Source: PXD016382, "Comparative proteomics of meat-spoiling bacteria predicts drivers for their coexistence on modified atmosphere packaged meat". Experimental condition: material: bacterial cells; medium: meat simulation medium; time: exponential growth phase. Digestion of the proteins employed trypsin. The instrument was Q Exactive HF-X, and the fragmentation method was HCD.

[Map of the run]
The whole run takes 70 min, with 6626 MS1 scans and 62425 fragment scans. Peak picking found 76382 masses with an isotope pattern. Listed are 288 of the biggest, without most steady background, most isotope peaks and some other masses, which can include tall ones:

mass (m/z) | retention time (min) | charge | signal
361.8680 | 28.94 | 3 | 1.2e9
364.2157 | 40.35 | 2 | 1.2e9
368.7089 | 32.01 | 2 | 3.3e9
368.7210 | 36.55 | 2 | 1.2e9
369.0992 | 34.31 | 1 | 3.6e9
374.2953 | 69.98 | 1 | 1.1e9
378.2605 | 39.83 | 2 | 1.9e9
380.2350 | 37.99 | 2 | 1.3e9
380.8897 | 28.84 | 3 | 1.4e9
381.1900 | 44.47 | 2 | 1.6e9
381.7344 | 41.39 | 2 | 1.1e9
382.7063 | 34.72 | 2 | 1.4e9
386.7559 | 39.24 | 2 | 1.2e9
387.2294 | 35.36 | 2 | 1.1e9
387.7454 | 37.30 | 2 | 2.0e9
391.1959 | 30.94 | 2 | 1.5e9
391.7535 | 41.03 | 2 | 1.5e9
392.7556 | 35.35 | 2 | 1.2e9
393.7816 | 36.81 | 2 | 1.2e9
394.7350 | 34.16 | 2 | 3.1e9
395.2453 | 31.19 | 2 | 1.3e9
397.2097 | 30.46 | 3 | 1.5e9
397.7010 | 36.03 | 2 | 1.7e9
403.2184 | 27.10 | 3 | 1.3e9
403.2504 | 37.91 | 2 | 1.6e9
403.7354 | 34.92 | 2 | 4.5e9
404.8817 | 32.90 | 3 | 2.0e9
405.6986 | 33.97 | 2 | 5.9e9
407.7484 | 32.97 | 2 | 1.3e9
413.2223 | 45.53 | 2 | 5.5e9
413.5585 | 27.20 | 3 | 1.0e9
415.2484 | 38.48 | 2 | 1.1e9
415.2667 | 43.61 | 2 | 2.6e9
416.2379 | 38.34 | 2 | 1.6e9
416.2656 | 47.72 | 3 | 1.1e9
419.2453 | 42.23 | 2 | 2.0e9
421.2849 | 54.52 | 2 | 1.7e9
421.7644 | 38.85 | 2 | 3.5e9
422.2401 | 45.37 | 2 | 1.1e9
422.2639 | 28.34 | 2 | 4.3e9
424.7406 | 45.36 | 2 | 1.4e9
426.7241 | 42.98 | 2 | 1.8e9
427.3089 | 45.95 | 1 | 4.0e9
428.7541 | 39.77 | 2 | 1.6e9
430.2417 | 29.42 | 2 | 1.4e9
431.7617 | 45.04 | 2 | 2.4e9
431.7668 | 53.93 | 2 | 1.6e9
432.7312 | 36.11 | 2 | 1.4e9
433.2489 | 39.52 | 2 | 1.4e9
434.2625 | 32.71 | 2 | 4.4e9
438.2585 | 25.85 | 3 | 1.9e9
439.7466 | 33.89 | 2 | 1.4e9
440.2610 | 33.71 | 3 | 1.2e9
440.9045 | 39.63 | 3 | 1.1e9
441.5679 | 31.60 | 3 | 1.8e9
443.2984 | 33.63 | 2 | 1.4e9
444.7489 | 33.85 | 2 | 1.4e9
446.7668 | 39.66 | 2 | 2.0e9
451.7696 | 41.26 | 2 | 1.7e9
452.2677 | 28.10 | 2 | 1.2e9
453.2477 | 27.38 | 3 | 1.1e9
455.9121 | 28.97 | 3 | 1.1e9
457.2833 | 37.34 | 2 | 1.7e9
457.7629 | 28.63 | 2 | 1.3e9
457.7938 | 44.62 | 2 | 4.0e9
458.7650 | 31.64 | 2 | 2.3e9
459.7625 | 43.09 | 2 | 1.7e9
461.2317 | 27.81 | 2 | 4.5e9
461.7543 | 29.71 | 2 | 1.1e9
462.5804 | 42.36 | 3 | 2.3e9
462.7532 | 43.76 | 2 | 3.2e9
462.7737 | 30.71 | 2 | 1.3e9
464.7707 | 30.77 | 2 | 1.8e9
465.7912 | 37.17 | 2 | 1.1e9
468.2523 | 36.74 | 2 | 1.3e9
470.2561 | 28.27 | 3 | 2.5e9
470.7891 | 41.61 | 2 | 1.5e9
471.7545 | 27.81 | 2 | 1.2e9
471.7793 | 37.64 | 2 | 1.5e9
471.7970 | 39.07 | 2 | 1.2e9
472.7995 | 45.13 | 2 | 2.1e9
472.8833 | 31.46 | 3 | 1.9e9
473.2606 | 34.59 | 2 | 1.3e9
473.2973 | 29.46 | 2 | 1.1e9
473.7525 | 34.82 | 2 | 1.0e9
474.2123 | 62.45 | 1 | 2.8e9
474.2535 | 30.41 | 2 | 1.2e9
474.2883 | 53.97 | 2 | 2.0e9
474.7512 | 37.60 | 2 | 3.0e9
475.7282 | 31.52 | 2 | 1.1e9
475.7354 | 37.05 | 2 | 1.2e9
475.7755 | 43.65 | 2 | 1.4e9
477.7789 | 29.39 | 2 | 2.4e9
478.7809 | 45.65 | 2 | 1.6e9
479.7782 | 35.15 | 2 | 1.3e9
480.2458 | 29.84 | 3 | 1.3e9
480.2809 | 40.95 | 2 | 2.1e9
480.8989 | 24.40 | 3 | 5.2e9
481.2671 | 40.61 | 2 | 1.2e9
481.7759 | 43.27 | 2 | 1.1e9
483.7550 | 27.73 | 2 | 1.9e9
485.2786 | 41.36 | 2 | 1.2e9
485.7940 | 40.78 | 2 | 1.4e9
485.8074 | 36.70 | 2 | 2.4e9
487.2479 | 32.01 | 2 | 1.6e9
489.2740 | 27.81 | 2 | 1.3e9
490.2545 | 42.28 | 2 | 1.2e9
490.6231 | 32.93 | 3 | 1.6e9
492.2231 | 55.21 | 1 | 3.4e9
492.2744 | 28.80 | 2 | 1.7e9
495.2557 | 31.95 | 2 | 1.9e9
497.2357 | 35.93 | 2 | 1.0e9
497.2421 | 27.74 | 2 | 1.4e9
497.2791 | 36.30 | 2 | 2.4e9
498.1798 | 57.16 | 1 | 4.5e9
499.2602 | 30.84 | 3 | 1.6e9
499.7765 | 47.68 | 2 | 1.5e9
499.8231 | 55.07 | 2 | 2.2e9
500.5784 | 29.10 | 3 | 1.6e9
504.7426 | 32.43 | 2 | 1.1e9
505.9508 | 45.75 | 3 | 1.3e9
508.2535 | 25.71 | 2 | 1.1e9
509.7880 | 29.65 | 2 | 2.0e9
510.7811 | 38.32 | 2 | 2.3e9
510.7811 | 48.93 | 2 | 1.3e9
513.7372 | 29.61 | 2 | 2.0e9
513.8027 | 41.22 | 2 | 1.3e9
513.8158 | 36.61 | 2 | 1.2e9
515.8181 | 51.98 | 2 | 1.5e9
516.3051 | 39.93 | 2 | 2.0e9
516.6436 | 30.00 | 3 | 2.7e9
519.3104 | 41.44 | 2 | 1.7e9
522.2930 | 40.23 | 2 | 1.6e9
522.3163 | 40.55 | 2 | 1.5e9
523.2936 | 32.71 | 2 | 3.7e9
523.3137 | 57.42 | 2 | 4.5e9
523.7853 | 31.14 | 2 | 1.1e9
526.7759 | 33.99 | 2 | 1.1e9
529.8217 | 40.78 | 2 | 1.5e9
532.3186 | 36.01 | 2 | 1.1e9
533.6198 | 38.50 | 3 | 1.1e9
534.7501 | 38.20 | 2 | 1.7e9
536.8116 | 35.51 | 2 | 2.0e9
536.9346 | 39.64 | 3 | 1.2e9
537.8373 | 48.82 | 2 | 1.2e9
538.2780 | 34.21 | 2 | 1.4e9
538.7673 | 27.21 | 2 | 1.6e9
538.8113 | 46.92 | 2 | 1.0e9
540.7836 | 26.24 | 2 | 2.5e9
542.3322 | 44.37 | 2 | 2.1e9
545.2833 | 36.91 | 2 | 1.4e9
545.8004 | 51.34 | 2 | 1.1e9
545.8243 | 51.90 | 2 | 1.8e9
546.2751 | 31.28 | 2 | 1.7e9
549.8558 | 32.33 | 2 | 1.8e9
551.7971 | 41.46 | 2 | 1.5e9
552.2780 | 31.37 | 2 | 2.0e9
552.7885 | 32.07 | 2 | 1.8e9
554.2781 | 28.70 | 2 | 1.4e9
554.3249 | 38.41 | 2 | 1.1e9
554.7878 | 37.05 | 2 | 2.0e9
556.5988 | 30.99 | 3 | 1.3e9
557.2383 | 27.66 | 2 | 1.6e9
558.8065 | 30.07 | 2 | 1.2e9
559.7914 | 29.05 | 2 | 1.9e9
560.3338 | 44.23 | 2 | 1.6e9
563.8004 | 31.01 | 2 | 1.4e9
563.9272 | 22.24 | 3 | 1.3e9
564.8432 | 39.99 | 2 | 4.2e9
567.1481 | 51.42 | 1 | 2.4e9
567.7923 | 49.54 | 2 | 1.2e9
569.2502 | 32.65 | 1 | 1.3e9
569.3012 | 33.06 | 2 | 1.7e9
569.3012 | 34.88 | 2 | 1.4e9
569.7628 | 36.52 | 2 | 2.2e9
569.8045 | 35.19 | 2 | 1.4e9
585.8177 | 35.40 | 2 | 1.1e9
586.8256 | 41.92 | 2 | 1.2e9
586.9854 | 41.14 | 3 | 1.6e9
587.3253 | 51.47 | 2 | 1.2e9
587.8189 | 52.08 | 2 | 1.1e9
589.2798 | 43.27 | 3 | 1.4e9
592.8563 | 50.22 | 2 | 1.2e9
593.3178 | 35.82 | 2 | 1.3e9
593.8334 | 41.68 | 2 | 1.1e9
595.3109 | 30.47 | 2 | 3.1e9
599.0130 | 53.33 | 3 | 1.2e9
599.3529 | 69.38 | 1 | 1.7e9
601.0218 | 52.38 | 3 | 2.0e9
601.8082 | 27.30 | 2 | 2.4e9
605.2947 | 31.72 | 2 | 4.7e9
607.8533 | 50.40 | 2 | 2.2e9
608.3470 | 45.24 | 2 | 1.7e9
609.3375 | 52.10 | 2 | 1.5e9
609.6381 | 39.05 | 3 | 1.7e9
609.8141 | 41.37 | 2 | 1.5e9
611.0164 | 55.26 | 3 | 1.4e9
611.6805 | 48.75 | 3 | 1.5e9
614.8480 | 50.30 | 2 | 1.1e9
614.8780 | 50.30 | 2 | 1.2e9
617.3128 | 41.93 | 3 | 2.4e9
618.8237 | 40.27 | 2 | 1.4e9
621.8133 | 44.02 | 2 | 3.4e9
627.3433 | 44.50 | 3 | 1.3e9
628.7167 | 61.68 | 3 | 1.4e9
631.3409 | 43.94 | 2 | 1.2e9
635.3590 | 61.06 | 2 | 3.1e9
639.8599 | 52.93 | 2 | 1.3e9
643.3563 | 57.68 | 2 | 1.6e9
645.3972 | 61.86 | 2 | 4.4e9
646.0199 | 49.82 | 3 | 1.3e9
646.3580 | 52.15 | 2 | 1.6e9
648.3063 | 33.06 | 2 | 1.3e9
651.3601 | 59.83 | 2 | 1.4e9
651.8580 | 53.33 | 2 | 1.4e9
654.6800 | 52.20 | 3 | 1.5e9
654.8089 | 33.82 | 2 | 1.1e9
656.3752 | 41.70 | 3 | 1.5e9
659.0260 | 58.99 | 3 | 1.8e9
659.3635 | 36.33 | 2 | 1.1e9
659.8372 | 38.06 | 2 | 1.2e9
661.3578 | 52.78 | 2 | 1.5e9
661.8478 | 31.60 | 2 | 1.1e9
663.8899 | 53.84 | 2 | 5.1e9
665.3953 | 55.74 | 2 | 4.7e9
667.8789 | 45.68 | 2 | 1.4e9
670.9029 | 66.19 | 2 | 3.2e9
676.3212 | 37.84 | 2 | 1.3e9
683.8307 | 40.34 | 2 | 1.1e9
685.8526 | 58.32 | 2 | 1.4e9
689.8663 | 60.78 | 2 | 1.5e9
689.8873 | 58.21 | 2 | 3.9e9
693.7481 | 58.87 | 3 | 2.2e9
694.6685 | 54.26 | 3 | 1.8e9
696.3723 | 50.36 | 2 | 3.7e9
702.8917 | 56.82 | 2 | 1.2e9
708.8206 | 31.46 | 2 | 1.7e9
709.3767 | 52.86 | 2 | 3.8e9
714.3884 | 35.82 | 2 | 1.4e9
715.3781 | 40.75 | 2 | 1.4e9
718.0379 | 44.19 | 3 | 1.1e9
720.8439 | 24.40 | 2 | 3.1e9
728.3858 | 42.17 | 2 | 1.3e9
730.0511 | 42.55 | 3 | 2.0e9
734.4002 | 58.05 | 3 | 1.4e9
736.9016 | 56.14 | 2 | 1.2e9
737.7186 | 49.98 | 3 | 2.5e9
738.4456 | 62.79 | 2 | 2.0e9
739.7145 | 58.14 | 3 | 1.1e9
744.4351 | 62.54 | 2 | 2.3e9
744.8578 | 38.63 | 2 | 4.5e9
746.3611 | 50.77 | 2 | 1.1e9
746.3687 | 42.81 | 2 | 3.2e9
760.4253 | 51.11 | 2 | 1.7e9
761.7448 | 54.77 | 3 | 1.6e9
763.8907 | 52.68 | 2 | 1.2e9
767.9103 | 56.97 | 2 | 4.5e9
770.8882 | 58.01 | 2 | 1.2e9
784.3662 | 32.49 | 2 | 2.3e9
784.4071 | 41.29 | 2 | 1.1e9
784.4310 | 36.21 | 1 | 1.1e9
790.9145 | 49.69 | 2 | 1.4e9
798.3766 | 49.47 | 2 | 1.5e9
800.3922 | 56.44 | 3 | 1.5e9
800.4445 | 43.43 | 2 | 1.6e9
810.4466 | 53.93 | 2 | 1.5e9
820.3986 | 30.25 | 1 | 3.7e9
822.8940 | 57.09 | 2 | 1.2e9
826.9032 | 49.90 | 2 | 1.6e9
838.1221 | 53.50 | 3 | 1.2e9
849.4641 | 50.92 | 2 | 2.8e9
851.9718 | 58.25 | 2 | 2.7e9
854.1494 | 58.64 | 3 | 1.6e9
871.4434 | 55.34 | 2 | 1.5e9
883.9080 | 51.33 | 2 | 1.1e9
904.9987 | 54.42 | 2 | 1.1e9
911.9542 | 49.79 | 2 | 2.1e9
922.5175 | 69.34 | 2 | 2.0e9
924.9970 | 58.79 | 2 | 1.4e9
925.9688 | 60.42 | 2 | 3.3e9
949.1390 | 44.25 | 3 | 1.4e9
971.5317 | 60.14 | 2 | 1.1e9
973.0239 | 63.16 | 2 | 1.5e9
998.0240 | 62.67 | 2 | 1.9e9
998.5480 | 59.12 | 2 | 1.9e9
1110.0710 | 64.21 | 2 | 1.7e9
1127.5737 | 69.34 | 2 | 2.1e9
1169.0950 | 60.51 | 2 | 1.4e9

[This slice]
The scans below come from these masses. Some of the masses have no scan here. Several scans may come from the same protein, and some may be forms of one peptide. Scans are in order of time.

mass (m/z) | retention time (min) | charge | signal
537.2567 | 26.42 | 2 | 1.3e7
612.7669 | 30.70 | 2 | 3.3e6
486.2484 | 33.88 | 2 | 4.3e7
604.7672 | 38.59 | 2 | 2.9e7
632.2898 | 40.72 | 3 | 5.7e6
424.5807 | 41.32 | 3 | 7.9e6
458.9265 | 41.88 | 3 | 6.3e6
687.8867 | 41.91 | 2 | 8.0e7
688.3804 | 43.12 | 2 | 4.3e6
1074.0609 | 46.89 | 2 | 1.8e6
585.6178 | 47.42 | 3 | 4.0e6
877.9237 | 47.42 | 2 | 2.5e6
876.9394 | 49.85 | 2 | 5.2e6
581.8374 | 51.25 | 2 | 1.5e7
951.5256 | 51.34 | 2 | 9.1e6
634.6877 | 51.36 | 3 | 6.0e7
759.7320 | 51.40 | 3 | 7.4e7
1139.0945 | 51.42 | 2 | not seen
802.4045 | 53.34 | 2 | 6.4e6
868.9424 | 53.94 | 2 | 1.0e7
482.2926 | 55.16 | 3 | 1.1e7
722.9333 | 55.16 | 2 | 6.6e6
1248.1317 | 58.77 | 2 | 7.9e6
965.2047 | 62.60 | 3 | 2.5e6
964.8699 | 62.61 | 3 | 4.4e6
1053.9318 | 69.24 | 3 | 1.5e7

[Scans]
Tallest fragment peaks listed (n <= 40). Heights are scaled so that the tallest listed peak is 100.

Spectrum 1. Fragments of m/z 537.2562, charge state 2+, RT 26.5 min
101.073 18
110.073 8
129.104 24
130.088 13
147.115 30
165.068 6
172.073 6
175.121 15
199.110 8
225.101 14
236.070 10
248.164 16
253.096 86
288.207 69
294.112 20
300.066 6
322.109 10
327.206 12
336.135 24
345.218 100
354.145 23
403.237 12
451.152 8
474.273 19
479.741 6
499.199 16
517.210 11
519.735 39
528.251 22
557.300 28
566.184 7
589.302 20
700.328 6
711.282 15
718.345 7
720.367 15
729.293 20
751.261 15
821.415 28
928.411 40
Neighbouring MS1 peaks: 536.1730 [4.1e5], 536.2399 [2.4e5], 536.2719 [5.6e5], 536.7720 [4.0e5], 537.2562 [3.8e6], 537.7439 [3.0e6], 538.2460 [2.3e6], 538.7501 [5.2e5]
Identified fragments:
| m/z | ion |
|---|---|
| 110.073 | immonium H |
| 129.104 | y1-H2O |
| 130.088 | y1-NH3 |
| 147.115 | y1 |
| 199.110 | internal-PT |
| 225.101 | a2 |
| 248.164 | y2 |
| 253.096 | b2 |
| 327.206 | y3-H2O |
| 336.135 | b3-H2O |
| 345.218 | y3 |
| 354.145 | b3 |
| 479.741 | y8++ |
| 499.199 | b4-H2O |
| 517.210 | b4 |
| 528.251 | precursor-H2O++ |
| 557.300 | y5 |
| 711.282 | b6-H2O |
| 720.367 | y6 |
| 729.293 | b6 |
| 821.415 | y7 |
Hits:
1. DHTYPDPTK, 99%

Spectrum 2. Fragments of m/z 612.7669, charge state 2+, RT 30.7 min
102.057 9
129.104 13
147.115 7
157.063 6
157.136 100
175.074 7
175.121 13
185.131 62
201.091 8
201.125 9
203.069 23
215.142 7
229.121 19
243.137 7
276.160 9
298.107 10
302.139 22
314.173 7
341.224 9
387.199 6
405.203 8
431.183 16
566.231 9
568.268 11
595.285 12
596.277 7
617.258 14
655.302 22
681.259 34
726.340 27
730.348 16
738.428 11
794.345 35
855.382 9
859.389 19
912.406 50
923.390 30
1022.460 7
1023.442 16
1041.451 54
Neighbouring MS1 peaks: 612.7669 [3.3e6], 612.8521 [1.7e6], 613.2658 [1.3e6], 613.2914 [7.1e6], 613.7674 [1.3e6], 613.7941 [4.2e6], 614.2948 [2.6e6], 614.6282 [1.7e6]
Identified fragments:
| m/z | ion |
|---|---|
| 102.057 | immonium E |
| 175.074 | a2 |
| 175.121 | y1 |
| 203.069 | b2 |
| 302.139 | b3 |
| 431.183 | b4 |
| 566.231 | y4 |
| 617.258 | y5-CH4SO |
| 681.259 | y5 |
| 730.348 | y6-CH4SO |
| 794.345 | y6 |
| 859.389 | y7-CH4SO |
| 923.390 | y7 |
| 1022.460 | y8 |
Hits:
1. SDVEIDM[Oxidation]EDR, 99%

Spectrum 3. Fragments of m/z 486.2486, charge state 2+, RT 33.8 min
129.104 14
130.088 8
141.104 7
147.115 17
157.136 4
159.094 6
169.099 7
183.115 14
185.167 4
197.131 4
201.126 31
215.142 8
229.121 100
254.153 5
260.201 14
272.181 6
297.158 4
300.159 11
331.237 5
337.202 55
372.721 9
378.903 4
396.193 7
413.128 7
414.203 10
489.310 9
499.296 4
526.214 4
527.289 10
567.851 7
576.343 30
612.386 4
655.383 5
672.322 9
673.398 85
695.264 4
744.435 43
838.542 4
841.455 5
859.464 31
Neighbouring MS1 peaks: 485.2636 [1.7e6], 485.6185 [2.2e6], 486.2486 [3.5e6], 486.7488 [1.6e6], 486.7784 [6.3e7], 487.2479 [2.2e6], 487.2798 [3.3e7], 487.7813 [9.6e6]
Identified fragments:
| m/z | ion |
|---|---|
| 130.088 | y1-NH3 |
| 147.115 | y1 |
| 159.094 | immonium W |
| 260.201 | y2 |
| 272.181 | a2 |
| 672.322 | y5 |
Hits:
1. WLHC[Carbamidomethyl]DIK, 90%

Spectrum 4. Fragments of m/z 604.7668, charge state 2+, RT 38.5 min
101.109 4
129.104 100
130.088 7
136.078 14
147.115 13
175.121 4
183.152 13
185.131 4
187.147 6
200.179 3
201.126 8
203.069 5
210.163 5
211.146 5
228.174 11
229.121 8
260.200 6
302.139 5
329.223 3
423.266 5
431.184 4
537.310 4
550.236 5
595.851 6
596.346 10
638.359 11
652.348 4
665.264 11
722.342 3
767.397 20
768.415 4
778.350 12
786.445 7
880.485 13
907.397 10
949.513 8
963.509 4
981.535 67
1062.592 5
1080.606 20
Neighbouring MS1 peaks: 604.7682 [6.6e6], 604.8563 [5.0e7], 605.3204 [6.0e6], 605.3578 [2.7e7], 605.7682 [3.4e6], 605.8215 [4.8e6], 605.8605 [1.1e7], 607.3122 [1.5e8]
Relative to scan 2, the neutral mass is about 16.00 Da lighter. Shared peaks include scan 2's b2, b3, b4 and y1. Moved by the same mass: that scan's y4 to 550.236, y5 to 665.264, y6 to 778.350, y7 to 907.397.
Identified fragments:
| m/z | ion |
|---|---|
| 175.121 | y1 |
| 203.069 | b2 |
| 302.139 | b3 |
| 431.184 | b4 |
| 550.236 | y4 |
| 665.264 | y5 |
| 778.350 | y6 |
| 907.397 | y7 |
Hits:
1. SDVEIDMEDR, 90%
Another precursor seems to contribute: KVTIETNYLK, 2+, precursor 604.86. Ions: y1 147.115, b2 228.174, y2 260.200, b3 329.223, y3 423.266, y4 537.310, y5 638.359, b7 786.445, y7 880.485, b8 949.513, y8 981.535, b9 1062.592, y9 1080.606

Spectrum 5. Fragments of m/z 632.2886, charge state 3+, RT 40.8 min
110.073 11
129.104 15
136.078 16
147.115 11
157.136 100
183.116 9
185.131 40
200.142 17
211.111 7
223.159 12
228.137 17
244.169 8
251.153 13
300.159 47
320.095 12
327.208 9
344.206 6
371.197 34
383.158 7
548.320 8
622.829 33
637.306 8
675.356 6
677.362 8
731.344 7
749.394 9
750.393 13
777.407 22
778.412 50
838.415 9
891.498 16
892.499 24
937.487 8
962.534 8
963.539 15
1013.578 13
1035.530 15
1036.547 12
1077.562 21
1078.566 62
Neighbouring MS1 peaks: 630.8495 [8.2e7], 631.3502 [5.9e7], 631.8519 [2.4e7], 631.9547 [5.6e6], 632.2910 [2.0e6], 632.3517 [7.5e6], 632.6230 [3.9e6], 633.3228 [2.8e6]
Identified fragments: none
Hits: no peptide assigned

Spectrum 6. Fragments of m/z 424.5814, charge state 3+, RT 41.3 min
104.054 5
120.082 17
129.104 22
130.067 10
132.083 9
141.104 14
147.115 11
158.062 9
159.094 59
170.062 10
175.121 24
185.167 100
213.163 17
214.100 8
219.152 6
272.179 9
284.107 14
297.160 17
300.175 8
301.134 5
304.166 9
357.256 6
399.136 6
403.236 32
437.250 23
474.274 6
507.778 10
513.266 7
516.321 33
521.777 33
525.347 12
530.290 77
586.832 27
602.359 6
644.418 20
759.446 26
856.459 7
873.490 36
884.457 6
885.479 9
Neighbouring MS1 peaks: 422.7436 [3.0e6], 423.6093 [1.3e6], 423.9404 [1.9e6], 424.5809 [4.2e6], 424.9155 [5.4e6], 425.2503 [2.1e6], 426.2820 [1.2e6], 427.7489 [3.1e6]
Identified fragments:
| m/z | ion |
|---|---|
| 159.094 | immonium W |
| 175.121 | y1 |
| 185.167 | a2 |
| 213.163 | b2 |
| 272.179 | internal-IW-CO |
| 300.175 | internal-IW |
| 301.134 | internal-WN |
| 304.166 | y2 |
| 403.236 | y3 |
| 437.250 | y7++ |
| 516.321 | y4 |
| 521.777 | y8-NH3++ |
| 530.290 | y8++ |
| 586.832 | y9++ |
| 644.418 | y5 |
| 759.446 | y6 |
| 856.459 | y7-NH3 |
| 873.490 | y7 |
Hits:
1. VIWNDKIVER, 99%

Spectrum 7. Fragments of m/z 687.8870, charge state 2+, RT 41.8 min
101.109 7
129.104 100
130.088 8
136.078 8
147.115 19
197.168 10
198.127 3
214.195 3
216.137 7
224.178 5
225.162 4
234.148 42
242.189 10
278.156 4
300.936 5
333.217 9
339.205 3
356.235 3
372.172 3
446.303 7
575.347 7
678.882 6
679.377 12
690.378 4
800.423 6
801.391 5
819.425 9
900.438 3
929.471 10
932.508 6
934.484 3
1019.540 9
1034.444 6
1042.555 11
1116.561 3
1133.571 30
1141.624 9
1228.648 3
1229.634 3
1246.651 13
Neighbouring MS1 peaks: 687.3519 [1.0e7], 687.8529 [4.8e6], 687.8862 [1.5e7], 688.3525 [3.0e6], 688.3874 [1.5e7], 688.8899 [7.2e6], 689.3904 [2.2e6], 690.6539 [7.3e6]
Identified fragments:
| m/z | ion |
|---|---|
| 101.109 | a1 |
| 129.104 | y1-H2O |
| 130.088 | y1-NH3 |
| 147.115 | y1 |
| 214.195 | a2 |
| 216.137 | y2-H2O |
| 224.178 | b2-H2O |
| 225.162 | b2-NH3 |
| 234.148 | y2 |
| 242.189 | b2 |
| 333.217 | y3 |
| 339.205 | b3-NH3 |
| 356.235 | b3 |
| 446.303 | y4 |
| 575.347 | y5 |
| 678.882 | precursor-H2O++ |
| 679.377 | precursor-NH3++ |
| 690.378 | y6 |
| 800.423 | b7 |
| 819.425 | y7 |
| 929.471 | b8 |
| 932.508 | y8 |
| 1019.540 | y9 |
| 1042.555 | b9 |
| 1116.561 | y10-NH3 |
| 1133.571 | y10 |
| 1141.624 | b10 |
| 1228.648 | b11 |
| 1229.634 | y11-NH3 |
Hits:
1. KINSLEDELVSK, 99%

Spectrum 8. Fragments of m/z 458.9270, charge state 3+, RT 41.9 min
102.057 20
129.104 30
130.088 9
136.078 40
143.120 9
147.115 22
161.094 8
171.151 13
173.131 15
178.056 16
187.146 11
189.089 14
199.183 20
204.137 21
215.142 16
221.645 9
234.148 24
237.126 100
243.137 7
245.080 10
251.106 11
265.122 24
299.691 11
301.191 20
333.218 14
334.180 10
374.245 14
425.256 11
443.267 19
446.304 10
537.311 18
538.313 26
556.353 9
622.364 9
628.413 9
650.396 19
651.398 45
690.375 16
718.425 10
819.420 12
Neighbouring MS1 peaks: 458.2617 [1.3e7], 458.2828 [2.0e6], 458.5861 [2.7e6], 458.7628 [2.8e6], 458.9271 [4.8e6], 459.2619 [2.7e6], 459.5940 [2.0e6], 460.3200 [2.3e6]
The same neutral mass as scan 7, in a different charge state and at about the same time. Recurring here: scan 7's y1, y2, y3, y4, y6 and y7.
Identified fragments:
| m/z | ion |
|---|---|
| 102.057 | immonium E |
| 129.104 | y1-H2O |
| 130.088 | y1-NH3 |
| 147.115 | y1 |
| 215.142 | y4-NH3++ |
| 234.148 | y2 |
| 333.218 | y3 |
| 425.256 | b4-H2O |
| 443.267 | b4 |
| 446.304 | y4 |
| 556.353 | b5 |
| 690.375 | y6 |
| 819.420 | y7 |
Hits:
1. KINSLEDELVSK, 99%

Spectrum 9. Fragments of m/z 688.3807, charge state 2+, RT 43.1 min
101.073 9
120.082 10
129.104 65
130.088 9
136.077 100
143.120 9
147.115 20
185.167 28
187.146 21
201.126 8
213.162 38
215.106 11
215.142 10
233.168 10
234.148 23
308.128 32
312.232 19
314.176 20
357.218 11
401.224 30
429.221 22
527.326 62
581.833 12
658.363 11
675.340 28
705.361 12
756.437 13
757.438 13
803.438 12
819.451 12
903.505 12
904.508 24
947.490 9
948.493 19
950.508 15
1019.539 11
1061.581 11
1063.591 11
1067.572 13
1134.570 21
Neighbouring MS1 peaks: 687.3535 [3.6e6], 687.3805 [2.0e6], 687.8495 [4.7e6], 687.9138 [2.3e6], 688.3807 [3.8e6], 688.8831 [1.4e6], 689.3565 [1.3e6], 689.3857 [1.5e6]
Compared with scan 7, this peptide measures about 0.99 Da heavier. The peaks in common include that scan's y1, y2 and y9. Moved by the same mass: that scan's b3 to 357.218, y10 to 1134.570.
Identified fragments:
| m/z | ion |
|---|---|
| 129.104 | y1-H2O |
| 130.088 | y1-NH3 |
| 147.115 | y1 |
| 234.148 | y2 |
| 357.218 | b3 |
| 1019.539 | y9 |
| 1134.570 | y10 |
Hits:
1. KIN[Deamidated]SLEDELVSK, 80%

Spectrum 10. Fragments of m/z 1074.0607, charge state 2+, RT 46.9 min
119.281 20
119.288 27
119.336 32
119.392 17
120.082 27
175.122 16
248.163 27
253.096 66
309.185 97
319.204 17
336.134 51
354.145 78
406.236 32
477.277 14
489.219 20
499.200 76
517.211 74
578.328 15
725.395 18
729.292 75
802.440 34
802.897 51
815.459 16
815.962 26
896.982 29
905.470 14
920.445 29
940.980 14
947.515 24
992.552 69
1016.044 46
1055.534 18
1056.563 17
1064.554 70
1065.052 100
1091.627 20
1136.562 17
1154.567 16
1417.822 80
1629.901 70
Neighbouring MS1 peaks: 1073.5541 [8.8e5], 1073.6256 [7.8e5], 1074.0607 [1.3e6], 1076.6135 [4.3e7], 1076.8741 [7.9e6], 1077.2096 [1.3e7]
Identified fragments:
| m/z | ion |
|---|---|
| 120.082 | immonium F |
| 248.163 | y2 |
| 253.096 | b2 |
| 319.204 | y3 |
| 336.134 | b3-H2O |
| 354.145 | b3 |
| 406.236 | y4 |
| 477.277 | y5 |
| 489.219 | a4 |
| 499.200 | b4-H2O |
| 517.211 | b4 |
| 578.328 | y6 |
| 725.395 | y7 |
| 729.292 | b6 |
| 815.459 | y16++ |
| 815.962 | y16++ isotope |
| 896.982 | y17++ |
| 940.980 | b18-H2O++ |
| 947.515 | y18++ |
| 992.552 | y10 |
| 1016.044 | y19++ |
| 1064.554 | precursor-H2O++ |
| 1065.052 | precursor-NH3++ |
| 1091.627 | y11 |
| 1136.562 | b10-H2O |
| 1154.567 | b10 |
| 1417.822 | y14 |
| 1629.901 | y16 |
Hits:
1. DHTYPDPTKVPAVFTASATK picked at isotope +1, 99%

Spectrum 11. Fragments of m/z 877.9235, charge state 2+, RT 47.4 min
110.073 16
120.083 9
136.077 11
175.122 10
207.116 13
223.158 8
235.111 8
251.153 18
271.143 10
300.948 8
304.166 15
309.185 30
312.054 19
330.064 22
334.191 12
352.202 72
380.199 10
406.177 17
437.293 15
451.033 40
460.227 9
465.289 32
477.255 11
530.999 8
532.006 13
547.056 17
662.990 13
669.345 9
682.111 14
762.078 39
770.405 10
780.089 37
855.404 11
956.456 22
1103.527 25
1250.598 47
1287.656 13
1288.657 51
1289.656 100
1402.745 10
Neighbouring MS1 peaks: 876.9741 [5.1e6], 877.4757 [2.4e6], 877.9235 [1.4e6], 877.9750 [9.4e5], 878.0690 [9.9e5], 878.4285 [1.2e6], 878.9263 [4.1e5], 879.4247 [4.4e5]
Identified fragments:
| m/z | ion |
|---|---|
| 110.073 | immonium H |
| 120.083 | immonium F |
| 136.077 | immonium Y |
| 175.122 | y1 |
| 207.116 | a2 |
| 235.111 | b2 |
| 271.143 | internal-NGV |
| 380.199 | internal-EHI |
| 406.177 | b4 |
| 669.345 | y5 |
| 855.404 | y7 |
| 956.456 | y8 |
| 1103.527 | y9 |
| 1250.598 | y10 |
Hits:
1. AYNGVFFTADEHIDR, 99%

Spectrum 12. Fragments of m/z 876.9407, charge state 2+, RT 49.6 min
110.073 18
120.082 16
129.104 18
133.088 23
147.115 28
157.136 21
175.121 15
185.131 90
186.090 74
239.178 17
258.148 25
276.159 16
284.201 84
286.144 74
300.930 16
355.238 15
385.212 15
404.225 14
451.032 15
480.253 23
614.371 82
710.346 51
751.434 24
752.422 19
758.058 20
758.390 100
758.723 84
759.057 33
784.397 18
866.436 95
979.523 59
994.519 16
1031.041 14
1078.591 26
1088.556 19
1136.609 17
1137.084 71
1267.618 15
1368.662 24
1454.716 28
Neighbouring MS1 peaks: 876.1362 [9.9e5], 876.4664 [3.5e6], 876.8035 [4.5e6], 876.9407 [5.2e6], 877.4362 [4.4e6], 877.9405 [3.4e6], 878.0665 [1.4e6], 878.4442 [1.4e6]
Identified fragments:
| m/z | ion |
|---|---|
| 120.082 | immonium F |
| 129.104 | y1-H2O |
| 147.115 | y1 |
| 186.090 | b2 |
| 258.148 | y2-H2O |
| 276.159 | y2 |
| 480.253 | y4 |
| 710.346 | y6 |
| 866.436 | y8 |
| 979.523 | y9 |
| 1078.591 | y10 |
Hits:
1. ANLNNM[Oxidation]VIGVTEGFEK picked at isotope +1, 90%
Another precursor seems to contribute: LAVAPNGSISYVNETSASLHPITQR, 3+, precursor 875.80. Ions: y1 175.121, b2 185.131, b3 284.201, b4 355.238, y5 614.371, y6 751.434

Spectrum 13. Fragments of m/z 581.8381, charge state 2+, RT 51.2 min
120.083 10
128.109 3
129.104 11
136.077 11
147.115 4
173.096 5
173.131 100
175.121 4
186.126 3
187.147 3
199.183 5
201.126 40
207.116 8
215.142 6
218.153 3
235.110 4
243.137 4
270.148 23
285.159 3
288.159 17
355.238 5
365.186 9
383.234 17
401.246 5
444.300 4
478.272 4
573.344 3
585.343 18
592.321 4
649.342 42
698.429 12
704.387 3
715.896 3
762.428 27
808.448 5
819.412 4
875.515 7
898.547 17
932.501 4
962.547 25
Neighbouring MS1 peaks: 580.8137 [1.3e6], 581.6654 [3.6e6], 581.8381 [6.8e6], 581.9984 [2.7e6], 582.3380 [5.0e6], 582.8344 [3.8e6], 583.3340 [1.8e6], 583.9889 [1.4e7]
Identified fragments:
| m/z | ion |
|---|---|
| 129.104 | y1-H2O |
| 147.115 | y1 |
| 173.131 | a2 |
| 201.126 | b2 |
| 218.153 | y2 |
| 270.148 | b3-H2O |
| 285.159 | internal-LGN |
| 288.159 | b3 |
| 365.186 | y3 |
| 383.234 | b4-H2O |
| 401.246 | b4 |
| 478.272 | y4 |
| 585.343 | y6-CH4SO |
| 592.321 | y5 |
| 649.342 | y6 |
| 698.429 | y7-CH4SO |
| 762.428 | y7 |
| 875.515 | y8 |
| 898.547 | y9-CH4SO |
| 962.547 | y9 |
Hits:
1. SISLLGNIM[Oxidation]AK, 99%

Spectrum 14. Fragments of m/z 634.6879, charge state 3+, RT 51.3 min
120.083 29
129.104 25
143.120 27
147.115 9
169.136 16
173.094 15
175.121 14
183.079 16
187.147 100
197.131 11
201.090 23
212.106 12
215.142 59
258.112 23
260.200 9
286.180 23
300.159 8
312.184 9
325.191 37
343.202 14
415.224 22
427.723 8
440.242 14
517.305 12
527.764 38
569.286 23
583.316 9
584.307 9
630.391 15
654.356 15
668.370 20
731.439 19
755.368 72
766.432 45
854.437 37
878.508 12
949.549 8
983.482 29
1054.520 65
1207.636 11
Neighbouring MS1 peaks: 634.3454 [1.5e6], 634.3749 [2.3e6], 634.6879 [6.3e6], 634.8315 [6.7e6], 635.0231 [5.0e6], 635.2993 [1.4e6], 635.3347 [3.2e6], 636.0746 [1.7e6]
Identified fragments:
| m/z | ion |
|---|---|
| 120.083 | immonium F |
| 129.104 | y1-H2O |
| 147.115 | y1 |
| 173.094 | a2 |
| 183.079 | b2-H2O |
| 201.090 | b2 |
| 258.112 | b3 |
| 260.200 | y2 |
| 517.305 | y4 |
| 583.316 | internal-PVKEE |
| 630.391 | y5 |
| 654.356 | internal-PVKEEA |
| 668.370 | y11++ |
| 731.439 | y6 |
| 766.432 | y13++ |
| 878.508 | y7 |
| 949.549 | y8 |
| 1207.636 | y10 |
Hits:
1. EAGIPVKEEAFTLEQLK, 99%

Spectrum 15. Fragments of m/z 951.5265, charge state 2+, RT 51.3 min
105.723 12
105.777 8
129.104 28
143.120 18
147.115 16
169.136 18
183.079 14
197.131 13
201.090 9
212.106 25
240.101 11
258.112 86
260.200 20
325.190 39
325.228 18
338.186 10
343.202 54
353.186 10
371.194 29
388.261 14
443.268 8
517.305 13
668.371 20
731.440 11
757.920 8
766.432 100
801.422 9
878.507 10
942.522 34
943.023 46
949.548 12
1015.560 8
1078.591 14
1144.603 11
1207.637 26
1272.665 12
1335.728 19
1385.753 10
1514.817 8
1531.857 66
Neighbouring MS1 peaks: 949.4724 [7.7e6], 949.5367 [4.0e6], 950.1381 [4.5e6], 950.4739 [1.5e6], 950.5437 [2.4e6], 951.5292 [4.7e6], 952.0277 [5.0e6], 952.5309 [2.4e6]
The same neutral mass as scan 14, in a different charge state and at about the same time. Recurring here: scan 14's y2, y4, y6, y7, y8, y10, y11++ and y13++.
Identified fragments:
| m/z | ion |
|---|---|
| 129.104 | y1-H2O |
| 147.115 | y1 |
| 169.136 | internal-PV-CO |
| 183.079 | b2-H2O |
| 197.131 | internal-PV |
| 201.090 | b2 |
| 240.101 | b3-H2O |
| 258.112 | b3 |
| 260.200 | y2 |
| 325.228 | internal-PVK |
| 343.202 | a4 |
| 353.186 | b4-H2O |
| 371.194 | b4 |
| 388.261 | y3 |
| 517.305 | y4 |
| 668.371 | y11++ |
| 731.440 | y6 |
| 757.920 | y13-NH3++ |
| 766.432 | y13++ |
| 878.507 | y7 |
| 942.522 | precursor-H2O++ |
| 943.023 | precursor-NH3++ |
| 949.548 | y8 |
| 1078.591 | y9 |
| 1207.637 | y10 |
| 1272.665 | b12 |
| 1335.728 | y11 |
| 1385.753 | b13 |
| 1531.857 | y13 |
Hits:
1. EAGIPVKEEAFTLEQLK, 99%

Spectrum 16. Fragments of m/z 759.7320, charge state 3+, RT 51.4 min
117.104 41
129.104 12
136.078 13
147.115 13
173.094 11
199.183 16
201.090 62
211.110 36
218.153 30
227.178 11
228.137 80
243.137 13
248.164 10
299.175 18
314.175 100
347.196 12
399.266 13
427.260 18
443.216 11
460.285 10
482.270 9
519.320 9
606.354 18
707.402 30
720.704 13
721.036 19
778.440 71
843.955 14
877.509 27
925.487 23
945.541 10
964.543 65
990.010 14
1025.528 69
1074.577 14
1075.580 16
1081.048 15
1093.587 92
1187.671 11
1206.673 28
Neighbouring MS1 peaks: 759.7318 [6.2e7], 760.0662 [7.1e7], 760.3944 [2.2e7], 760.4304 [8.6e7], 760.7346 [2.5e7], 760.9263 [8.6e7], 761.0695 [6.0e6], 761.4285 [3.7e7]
Identified fragments:
| m/z | ion |
|---|---|
| 129.104 | y1-H2O |
| 136.078 | immonium Y |
| 147.115 | y1 |
| 211.110 | b2-NH3 |
| 218.153 | y2 |
| 228.137 | b2 |
| 299.175 | b3 |
| 314.175 | internal-IEA |
| 347.196 | y3 |
| 443.216 | internal-EIEA |
| 460.285 | y4 |
| 843.955 | y14++ |
| 925.487 | y15++ |
| 945.541 | y8 |
| 990.010 | y16++ |
| 1025.528 | y17++ |
| 1074.577 | y9 |
| 1075.580 | y9 isotope |
| 1081.048 | y18-NH3++ |
| 1187.671 | y10 |
Hits:
1. VQAEYEQELLEKEVEIEAK, 99%

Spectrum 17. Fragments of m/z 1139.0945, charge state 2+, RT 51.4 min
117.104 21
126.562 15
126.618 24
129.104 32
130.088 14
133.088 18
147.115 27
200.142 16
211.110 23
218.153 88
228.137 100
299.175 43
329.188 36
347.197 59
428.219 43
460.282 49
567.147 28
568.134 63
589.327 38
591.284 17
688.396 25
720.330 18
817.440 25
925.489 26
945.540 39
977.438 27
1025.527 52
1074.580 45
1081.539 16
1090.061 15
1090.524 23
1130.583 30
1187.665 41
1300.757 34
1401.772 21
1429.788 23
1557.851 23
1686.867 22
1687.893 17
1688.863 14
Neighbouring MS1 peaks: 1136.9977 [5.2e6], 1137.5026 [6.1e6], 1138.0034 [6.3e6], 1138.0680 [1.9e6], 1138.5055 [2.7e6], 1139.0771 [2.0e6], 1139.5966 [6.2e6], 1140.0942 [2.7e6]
The same neutral mass as scan 16, in a different charge state and at about the same time. The peaks in common include that scan's y2, y3, y4, y8, y9, y10, y15++ and y17++.
Identified fragments:
| m/z | ion |
|---|---|
| 129.104 | y1-H2O |
| 130.088 | y1-NH3 |
| 147.115 | y1 |
| 200.142 | a2 |
| 211.110 | b2-NH3 |
| 218.153 | y2 |
| 228.137 | b2 |
| 299.175 | b3 |
| 329.188 | y3-H2O |
| 347.197 | y3 |
| 428.219 | b4 |
| 460.282 | y4 |
| 589.327 | y5 |
| 591.284 | b5 |
| 688.396 | y6 |
| 720.330 | b6 |
| 817.440 | y7 |
| 925.489 | y15++ |
| 945.540 | y8 |
| 977.438 | b8 |
| 1025.527 | y17++ |
| 1074.580 | y9 |
| 1090.524 | b9 |
| 1130.583 | precursor-NH3++ |
| 1187.665 | y10 |
| 1300.757 | y11 |
| 1429.788 | y12 |
| 1557.851 | y13 |
| 1688.863 | b14 |
Hits:
1. VQAEYEQELLEKEVEIEAK, 99%

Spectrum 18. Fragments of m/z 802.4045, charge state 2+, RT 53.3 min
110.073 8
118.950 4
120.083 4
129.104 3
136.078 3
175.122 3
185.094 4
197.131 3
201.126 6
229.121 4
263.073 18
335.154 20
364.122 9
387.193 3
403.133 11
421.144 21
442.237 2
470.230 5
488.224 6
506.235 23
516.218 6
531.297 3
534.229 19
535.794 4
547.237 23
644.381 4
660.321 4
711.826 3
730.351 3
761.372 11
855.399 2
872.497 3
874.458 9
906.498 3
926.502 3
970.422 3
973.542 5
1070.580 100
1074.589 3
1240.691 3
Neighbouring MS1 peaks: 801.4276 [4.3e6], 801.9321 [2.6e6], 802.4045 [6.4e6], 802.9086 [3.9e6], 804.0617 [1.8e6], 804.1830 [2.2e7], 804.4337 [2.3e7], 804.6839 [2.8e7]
Identified fragments:
| m/z | ion |
|---|---|
| 175.122 | y1 |
| 197.131 | internal-PV |
| 263.073 | b2 |
| 335.154 | y2 |
| 364.122 | b3 |
| 387.193 | internal-DTGI |
| 403.133 | b4-H2O |
| 421.144 | b4 |
| 470.230 | b5-CH4SO |
| 506.235 | a5 |
| 516.218 | b5-H2O |
| 534.229 | b5 |
| 535.794 | y9++ |
| 547.237 | y4 |
| 660.321 | y5 |
| 730.351 | b7 |
| 761.372 | y6 |
| 874.458 | y7 |
| 1070.580 | y9 |
| 1240.691 | y11 |
Hits:
1. M[Oxidation]DTGIPVITIPDC[Carbamidomethyl]R, 99%

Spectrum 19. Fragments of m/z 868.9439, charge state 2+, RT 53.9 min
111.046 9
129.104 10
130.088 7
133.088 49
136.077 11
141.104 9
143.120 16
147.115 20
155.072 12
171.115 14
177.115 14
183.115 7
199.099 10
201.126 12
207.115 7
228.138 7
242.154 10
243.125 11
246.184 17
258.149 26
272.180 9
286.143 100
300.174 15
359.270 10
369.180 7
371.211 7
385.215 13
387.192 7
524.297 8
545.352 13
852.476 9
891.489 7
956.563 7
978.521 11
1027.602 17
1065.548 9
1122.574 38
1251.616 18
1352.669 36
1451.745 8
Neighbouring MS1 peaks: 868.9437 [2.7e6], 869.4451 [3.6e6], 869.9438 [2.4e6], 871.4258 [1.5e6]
Identified fragments:
| m/z | ion |
|---|---|
| 129.104 | y1-H2O |
| 130.088 | y1-NH3 |
| 143.120 | internal-GI-CO |
| 147.115 | y1 |
| 171.115 | internal-GI |
| 183.115 | internal-VT-H2O |
| 201.126 | internal-VT |
| 246.184 | y2 |
| 258.149 | a3 |
| 272.180 | internal-WI-CO |
| 286.143 | b3 |
| 300.174 | internal-WI |
| 359.270 | y3 |
| 385.215 | b4 |
| 387.192 | internal-VTEG |
| 545.352 | y4 |
| 891.489 | y7 |
| 978.521 | y8 |
| 1065.548 | y9 |
| 1122.574 | y10 |
| 1251.616 | y11 |
| 1352.669 | y12 |
| 1451.745 | y13 |
Hits:
1. DGIVTEGSSTNMWIVK, 99%

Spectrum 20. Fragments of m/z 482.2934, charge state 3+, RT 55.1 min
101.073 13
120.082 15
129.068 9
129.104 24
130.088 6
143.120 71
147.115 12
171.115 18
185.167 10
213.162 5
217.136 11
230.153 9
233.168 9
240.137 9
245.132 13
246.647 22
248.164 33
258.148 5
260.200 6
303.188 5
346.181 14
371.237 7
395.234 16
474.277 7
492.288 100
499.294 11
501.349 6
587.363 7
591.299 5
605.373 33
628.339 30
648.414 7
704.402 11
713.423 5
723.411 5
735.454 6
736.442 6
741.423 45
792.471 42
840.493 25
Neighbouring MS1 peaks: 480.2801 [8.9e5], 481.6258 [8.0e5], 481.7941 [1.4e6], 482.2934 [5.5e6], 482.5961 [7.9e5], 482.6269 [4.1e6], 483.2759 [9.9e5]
Identified fragments:
| m/z | ion |
|---|---|
| 101.073 | a2 |
| 120.082 | immonium F |
| 129.068 | b2 |
| 129.104 | y1-H2O |
| 130.088 | y1-NH3 |
| 147.115 | y1 |
| 185.167 | internal-LV-CO |
| 213.162 | internal-LV |
| 217.136 | internal-PF-CO |
| 230.153 | y2-H2O |
| 240.137 | internal-EK-H2O |
| 245.132 | internal-PF |
| 246.647 | y4++ |
| 248.164 | y2 |
| 258.148 | internal-EK |
| 303.188 | y5++ |
| 346.181 | internal-PFT |
| 395.234 | y3 |
| 474.277 | y4-H2O |
| 492.288 | y4 |
| 499.294 | b5 |
| 587.363 | y5-H2O |
| 605.373 | y5 |
| 628.339 | b6 |
| 713.423 | a7 |
| 723.411 | b7-H2O |
| 741.423 | b7 |
| 840.493 | b8 |
Hits:
1. GAEKIELVLPFTK, 99%

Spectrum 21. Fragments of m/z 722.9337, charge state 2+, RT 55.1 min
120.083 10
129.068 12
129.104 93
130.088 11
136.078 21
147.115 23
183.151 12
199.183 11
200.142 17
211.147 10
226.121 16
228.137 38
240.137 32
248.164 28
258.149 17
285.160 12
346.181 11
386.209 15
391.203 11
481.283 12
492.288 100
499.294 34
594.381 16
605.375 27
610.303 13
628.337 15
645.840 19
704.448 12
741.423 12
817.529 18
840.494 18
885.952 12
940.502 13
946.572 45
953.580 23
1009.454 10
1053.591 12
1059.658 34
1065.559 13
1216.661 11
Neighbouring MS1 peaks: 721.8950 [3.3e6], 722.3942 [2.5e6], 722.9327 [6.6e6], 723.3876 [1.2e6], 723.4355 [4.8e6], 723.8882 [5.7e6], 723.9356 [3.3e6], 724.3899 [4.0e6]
Same neutral mass as scan 20, in a different charge state and at about the same time. The peaks in common include scan 20's b5, b6, b7, b8, y1, y2, y4 and y5.
Identified fragments:
| m/z | ion |
|---|---|
| 120.083 | immonium F |
| 129.068 | b2 |
| 129.104 | y1-H2O |
| 130.088 | y1-NH3 |
| 147.115 | y1 |
| 183.151 | internal-LP-CO |
| 211.147 | internal-LP |
| 240.137 | internal-EK-H2O |
| 248.164 | y2 |
| 258.149 | internal-EK |
| 346.181 | internal-PFT |
| 386.209 | b4 |
| 481.283 | b5-H2O |
| 492.288 | y4 |
| 499.294 | b5 |
| 594.381 | y10++ |
| 605.375 | y5 |
| 628.337 | b6 |
| 704.448 | y6 |
| 741.423 | b7 |
| 817.529 | y7 |
| 840.494 | b8 |
| 946.572 | y8 |
| 953.580 | b9 |
| 1059.658 | y9 |
Hits:
1. GAEKIELVLPFTK, 99%

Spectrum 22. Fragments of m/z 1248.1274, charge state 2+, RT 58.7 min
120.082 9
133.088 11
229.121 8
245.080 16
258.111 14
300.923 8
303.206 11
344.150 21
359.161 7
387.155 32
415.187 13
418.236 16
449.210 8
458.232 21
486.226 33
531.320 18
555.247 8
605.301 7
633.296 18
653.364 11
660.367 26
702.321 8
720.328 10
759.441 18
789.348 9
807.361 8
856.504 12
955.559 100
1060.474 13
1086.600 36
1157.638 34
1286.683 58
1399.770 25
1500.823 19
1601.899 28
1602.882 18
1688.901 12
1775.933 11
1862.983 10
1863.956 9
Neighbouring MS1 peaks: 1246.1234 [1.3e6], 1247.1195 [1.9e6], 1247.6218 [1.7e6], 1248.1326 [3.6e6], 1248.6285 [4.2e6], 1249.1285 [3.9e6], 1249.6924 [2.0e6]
Identified fragments:
| m/z | ion |
|---|---|
| 120.082 | immonium F |
| 229.121 | internal-EV |
| 245.080 | internal-DE |
| 258.111 | b3 |
| 303.206 | y3 |
| 344.150 | internal-DEV |
| 359.161 | a4 |
| 387.155 | b4 |
| 415.187 | internal-ADEV |
| 418.236 | y4 |
| 458.232 | a5 |
| 486.226 | b5 |
| 531.320 | y5 |
| 605.301 | a6 |
| 633.296 | b6 |
| 653.364 | internal-PVVEID |
| 660.367 | y6 |
| 702.321 | b7-H2O |
| 720.328 | b7 |
| 759.441 | y7 |
| 789.348 | b8-H2O |
| 807.361 | b8 |
| 955.559 | y9 |
| 1086.600 | y10 |
| 1157.638 | y11 |
| 1286.683 | y12 |
| 1399.770 | y13 |
| 1500.823 | y14 |
| 1688.901 | y16 |
| 1775.933 | y17 |
Hits:
1. AADEVFSSSTTIEAMPVVEIDGVK, 99%

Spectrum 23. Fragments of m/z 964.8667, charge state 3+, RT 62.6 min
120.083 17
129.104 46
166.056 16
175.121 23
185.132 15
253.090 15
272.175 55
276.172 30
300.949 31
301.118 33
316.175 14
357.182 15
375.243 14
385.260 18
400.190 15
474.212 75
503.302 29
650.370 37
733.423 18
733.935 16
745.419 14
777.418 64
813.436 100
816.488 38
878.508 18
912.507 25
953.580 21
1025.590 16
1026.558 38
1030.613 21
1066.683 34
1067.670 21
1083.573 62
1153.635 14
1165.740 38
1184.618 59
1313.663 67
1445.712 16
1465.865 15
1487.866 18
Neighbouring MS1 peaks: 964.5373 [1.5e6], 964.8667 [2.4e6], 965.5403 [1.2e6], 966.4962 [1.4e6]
Identified fragments:
| m/z | ion |
|---|---|
| 120.083 | immonium F |
| 175.121 | y1 |
| 276.172 | y2 |
| 301.118 | internal-AND |
| 357.182 | internal-LNE |
| 375.243 | y3 |
| 400.190 | internal-VAND |
| 503.302 | y4 |
| 650.370 | y5 |
| 733.423 | b13++ |
| 813.436 | y6 |
| 912.507 | y7 |
| 953.580 | b8 |
| 1026.558 | y18++ |
| 1083.573 | y9 |
| 1165.740 | b10 |
| 1184.618 | y10 |
| 1313.663 | y11 |
| 1465.865 | b13 |
Hits:
1. LKELLNELLVANDIETGNVYFQVTR picked at isotope +1, 95%

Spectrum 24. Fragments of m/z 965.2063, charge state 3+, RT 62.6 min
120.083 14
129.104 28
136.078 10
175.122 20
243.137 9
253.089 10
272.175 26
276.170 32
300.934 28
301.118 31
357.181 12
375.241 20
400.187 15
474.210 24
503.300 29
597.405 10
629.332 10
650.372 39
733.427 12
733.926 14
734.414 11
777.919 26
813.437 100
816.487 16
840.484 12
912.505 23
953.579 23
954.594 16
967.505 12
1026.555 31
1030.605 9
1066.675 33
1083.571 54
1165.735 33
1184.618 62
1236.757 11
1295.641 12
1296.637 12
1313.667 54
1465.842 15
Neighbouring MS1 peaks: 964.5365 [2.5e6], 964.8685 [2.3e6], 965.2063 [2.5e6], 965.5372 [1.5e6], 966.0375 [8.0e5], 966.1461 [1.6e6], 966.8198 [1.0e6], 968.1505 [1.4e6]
Identified fragments:
| m/z | ion |
|---|---|
| 120.083 | immonium F |
| 136.078 | immonium Y |
| 175.122 | y1 |
| 243.137 | internal-EL |
| 276.170 | y2 |
| 301.118 | internal-AND |
| 357.181 | internal-LNE |
| 375.241 | y3 |
| 400.187 | internal-VAND |
| 503.300 | y4 |
| 597.405 | b5 |
| 650.372 | y5 |
| 733.427 | b13++ |
| 733.926 | b13++ isotope |
| 813.437 | y6 |
| 912.505 | y7 |
| 953.579 | b8 |
| 1026.555 | y8 |
| 1066.675 | b9 |
| 1083.571 | y9 |
| 1165.735 | b10 |
| 1184.618 | y10 |
| 1296.637 | y11-NH3 |
| 1313.667 | y11 |
| 1465.842 | b13 |
Hits:
1. LKELLNELLVANDIETGNVYFQVTR picked at isotope +2, 98%

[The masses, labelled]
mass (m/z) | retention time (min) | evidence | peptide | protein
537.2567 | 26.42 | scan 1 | DHTYPDPTK | dat
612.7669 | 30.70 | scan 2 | SDVEIDM[Oxidation]EDR | dat
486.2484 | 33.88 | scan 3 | WLHC[Carbamidomethyl]DIK | dat
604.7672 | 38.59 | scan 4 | SDVEIDMEDR | dat
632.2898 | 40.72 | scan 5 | unknown | -
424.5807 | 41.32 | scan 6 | VIWNDKIVER | dat
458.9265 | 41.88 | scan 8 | KINSLEDELVSK | Lipopolysaccharide assembly protein LapA domain-containing protein (A0AAW9JXE9)
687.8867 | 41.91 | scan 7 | KINSLEDELVSK | Lipopolysaccharide assembly protein LapA domain-containing protein (A0AAW9JXE9)
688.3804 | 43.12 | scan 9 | KIN[Deamidated]SLEDELVSK (uncertain) | Lipopolysaccharide assembly protein LapA domain-containing protein (A0AAW9JXE9), if the peptide is right
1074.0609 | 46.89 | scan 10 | DHTYPDPTKVPAVFTASATK picked at isotope +1 | dat
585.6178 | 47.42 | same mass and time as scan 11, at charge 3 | AYNGVFFTADEHIDR | dat
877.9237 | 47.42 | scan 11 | AYNGVFFTADEHIDR | dat
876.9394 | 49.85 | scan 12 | ANLNNM[Oxidation]VIGVTEGFEK picked at isotope +1 | rplF
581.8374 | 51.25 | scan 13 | SISLLGNIM[Oxidation]AK | dat
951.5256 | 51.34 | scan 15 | EAGIPVKEEAFTLEQLK | dat
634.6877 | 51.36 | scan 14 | EAGIPVKEEAFTLEQLK | dat
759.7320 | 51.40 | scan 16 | VQAEYEQELLEKEVEIEAK | Lipopolysaccharide assembly protein LapA domain-containing protein (A0AAW9JXE9)
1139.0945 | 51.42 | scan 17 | VQAEYEQELLEKEVEIEAK | Lipopolysaccharide assembly protein LapA domain-containing protein (A0AAW9JXE9)
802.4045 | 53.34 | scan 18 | M[Oxidation]DTGIPVITIPDC[Carbamidomethyl]R | dat
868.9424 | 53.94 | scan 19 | DGIVTEGSSTNMWIVK | dat
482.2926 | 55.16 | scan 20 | GAEKIELVLPFTK | dat
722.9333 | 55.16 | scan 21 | GAEKIELVLPFTK | dat
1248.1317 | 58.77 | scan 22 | AADEVFSSSTTIEAMPVVEIDGVK | dat
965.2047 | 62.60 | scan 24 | LKELLNELLVANDIETGNVYFQVTR picked at isotope +2 | dat
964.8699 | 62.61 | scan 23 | LKELLNELLVANDIETGNVYFQVTR picked at isotope +1 | dat
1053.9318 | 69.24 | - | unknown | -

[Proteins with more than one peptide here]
- Scans 1, 2, 3, 4, 6, 10, 11, 13, 14, 15, 18, 19, 20, 21, 22, 23 and 24: 13 peptides of D-alanine aminotransferase (dat, A0AAW9K5R7). These scans cover residues 3-22, 36-50, 54-66, 69-93, 100-119, 127-158, 174-189 and 217-257 of its 286 residues.
- Scans 7, 8, 16 and 17: 2 peptides of Lipopolysaccharide assembly protein LapA domain-containing protein (RAK27_05810, A0AAW9JXE9). These scans cover residues 92-110 and 113-124 of its 130 residues. Scan 9 may belong here too.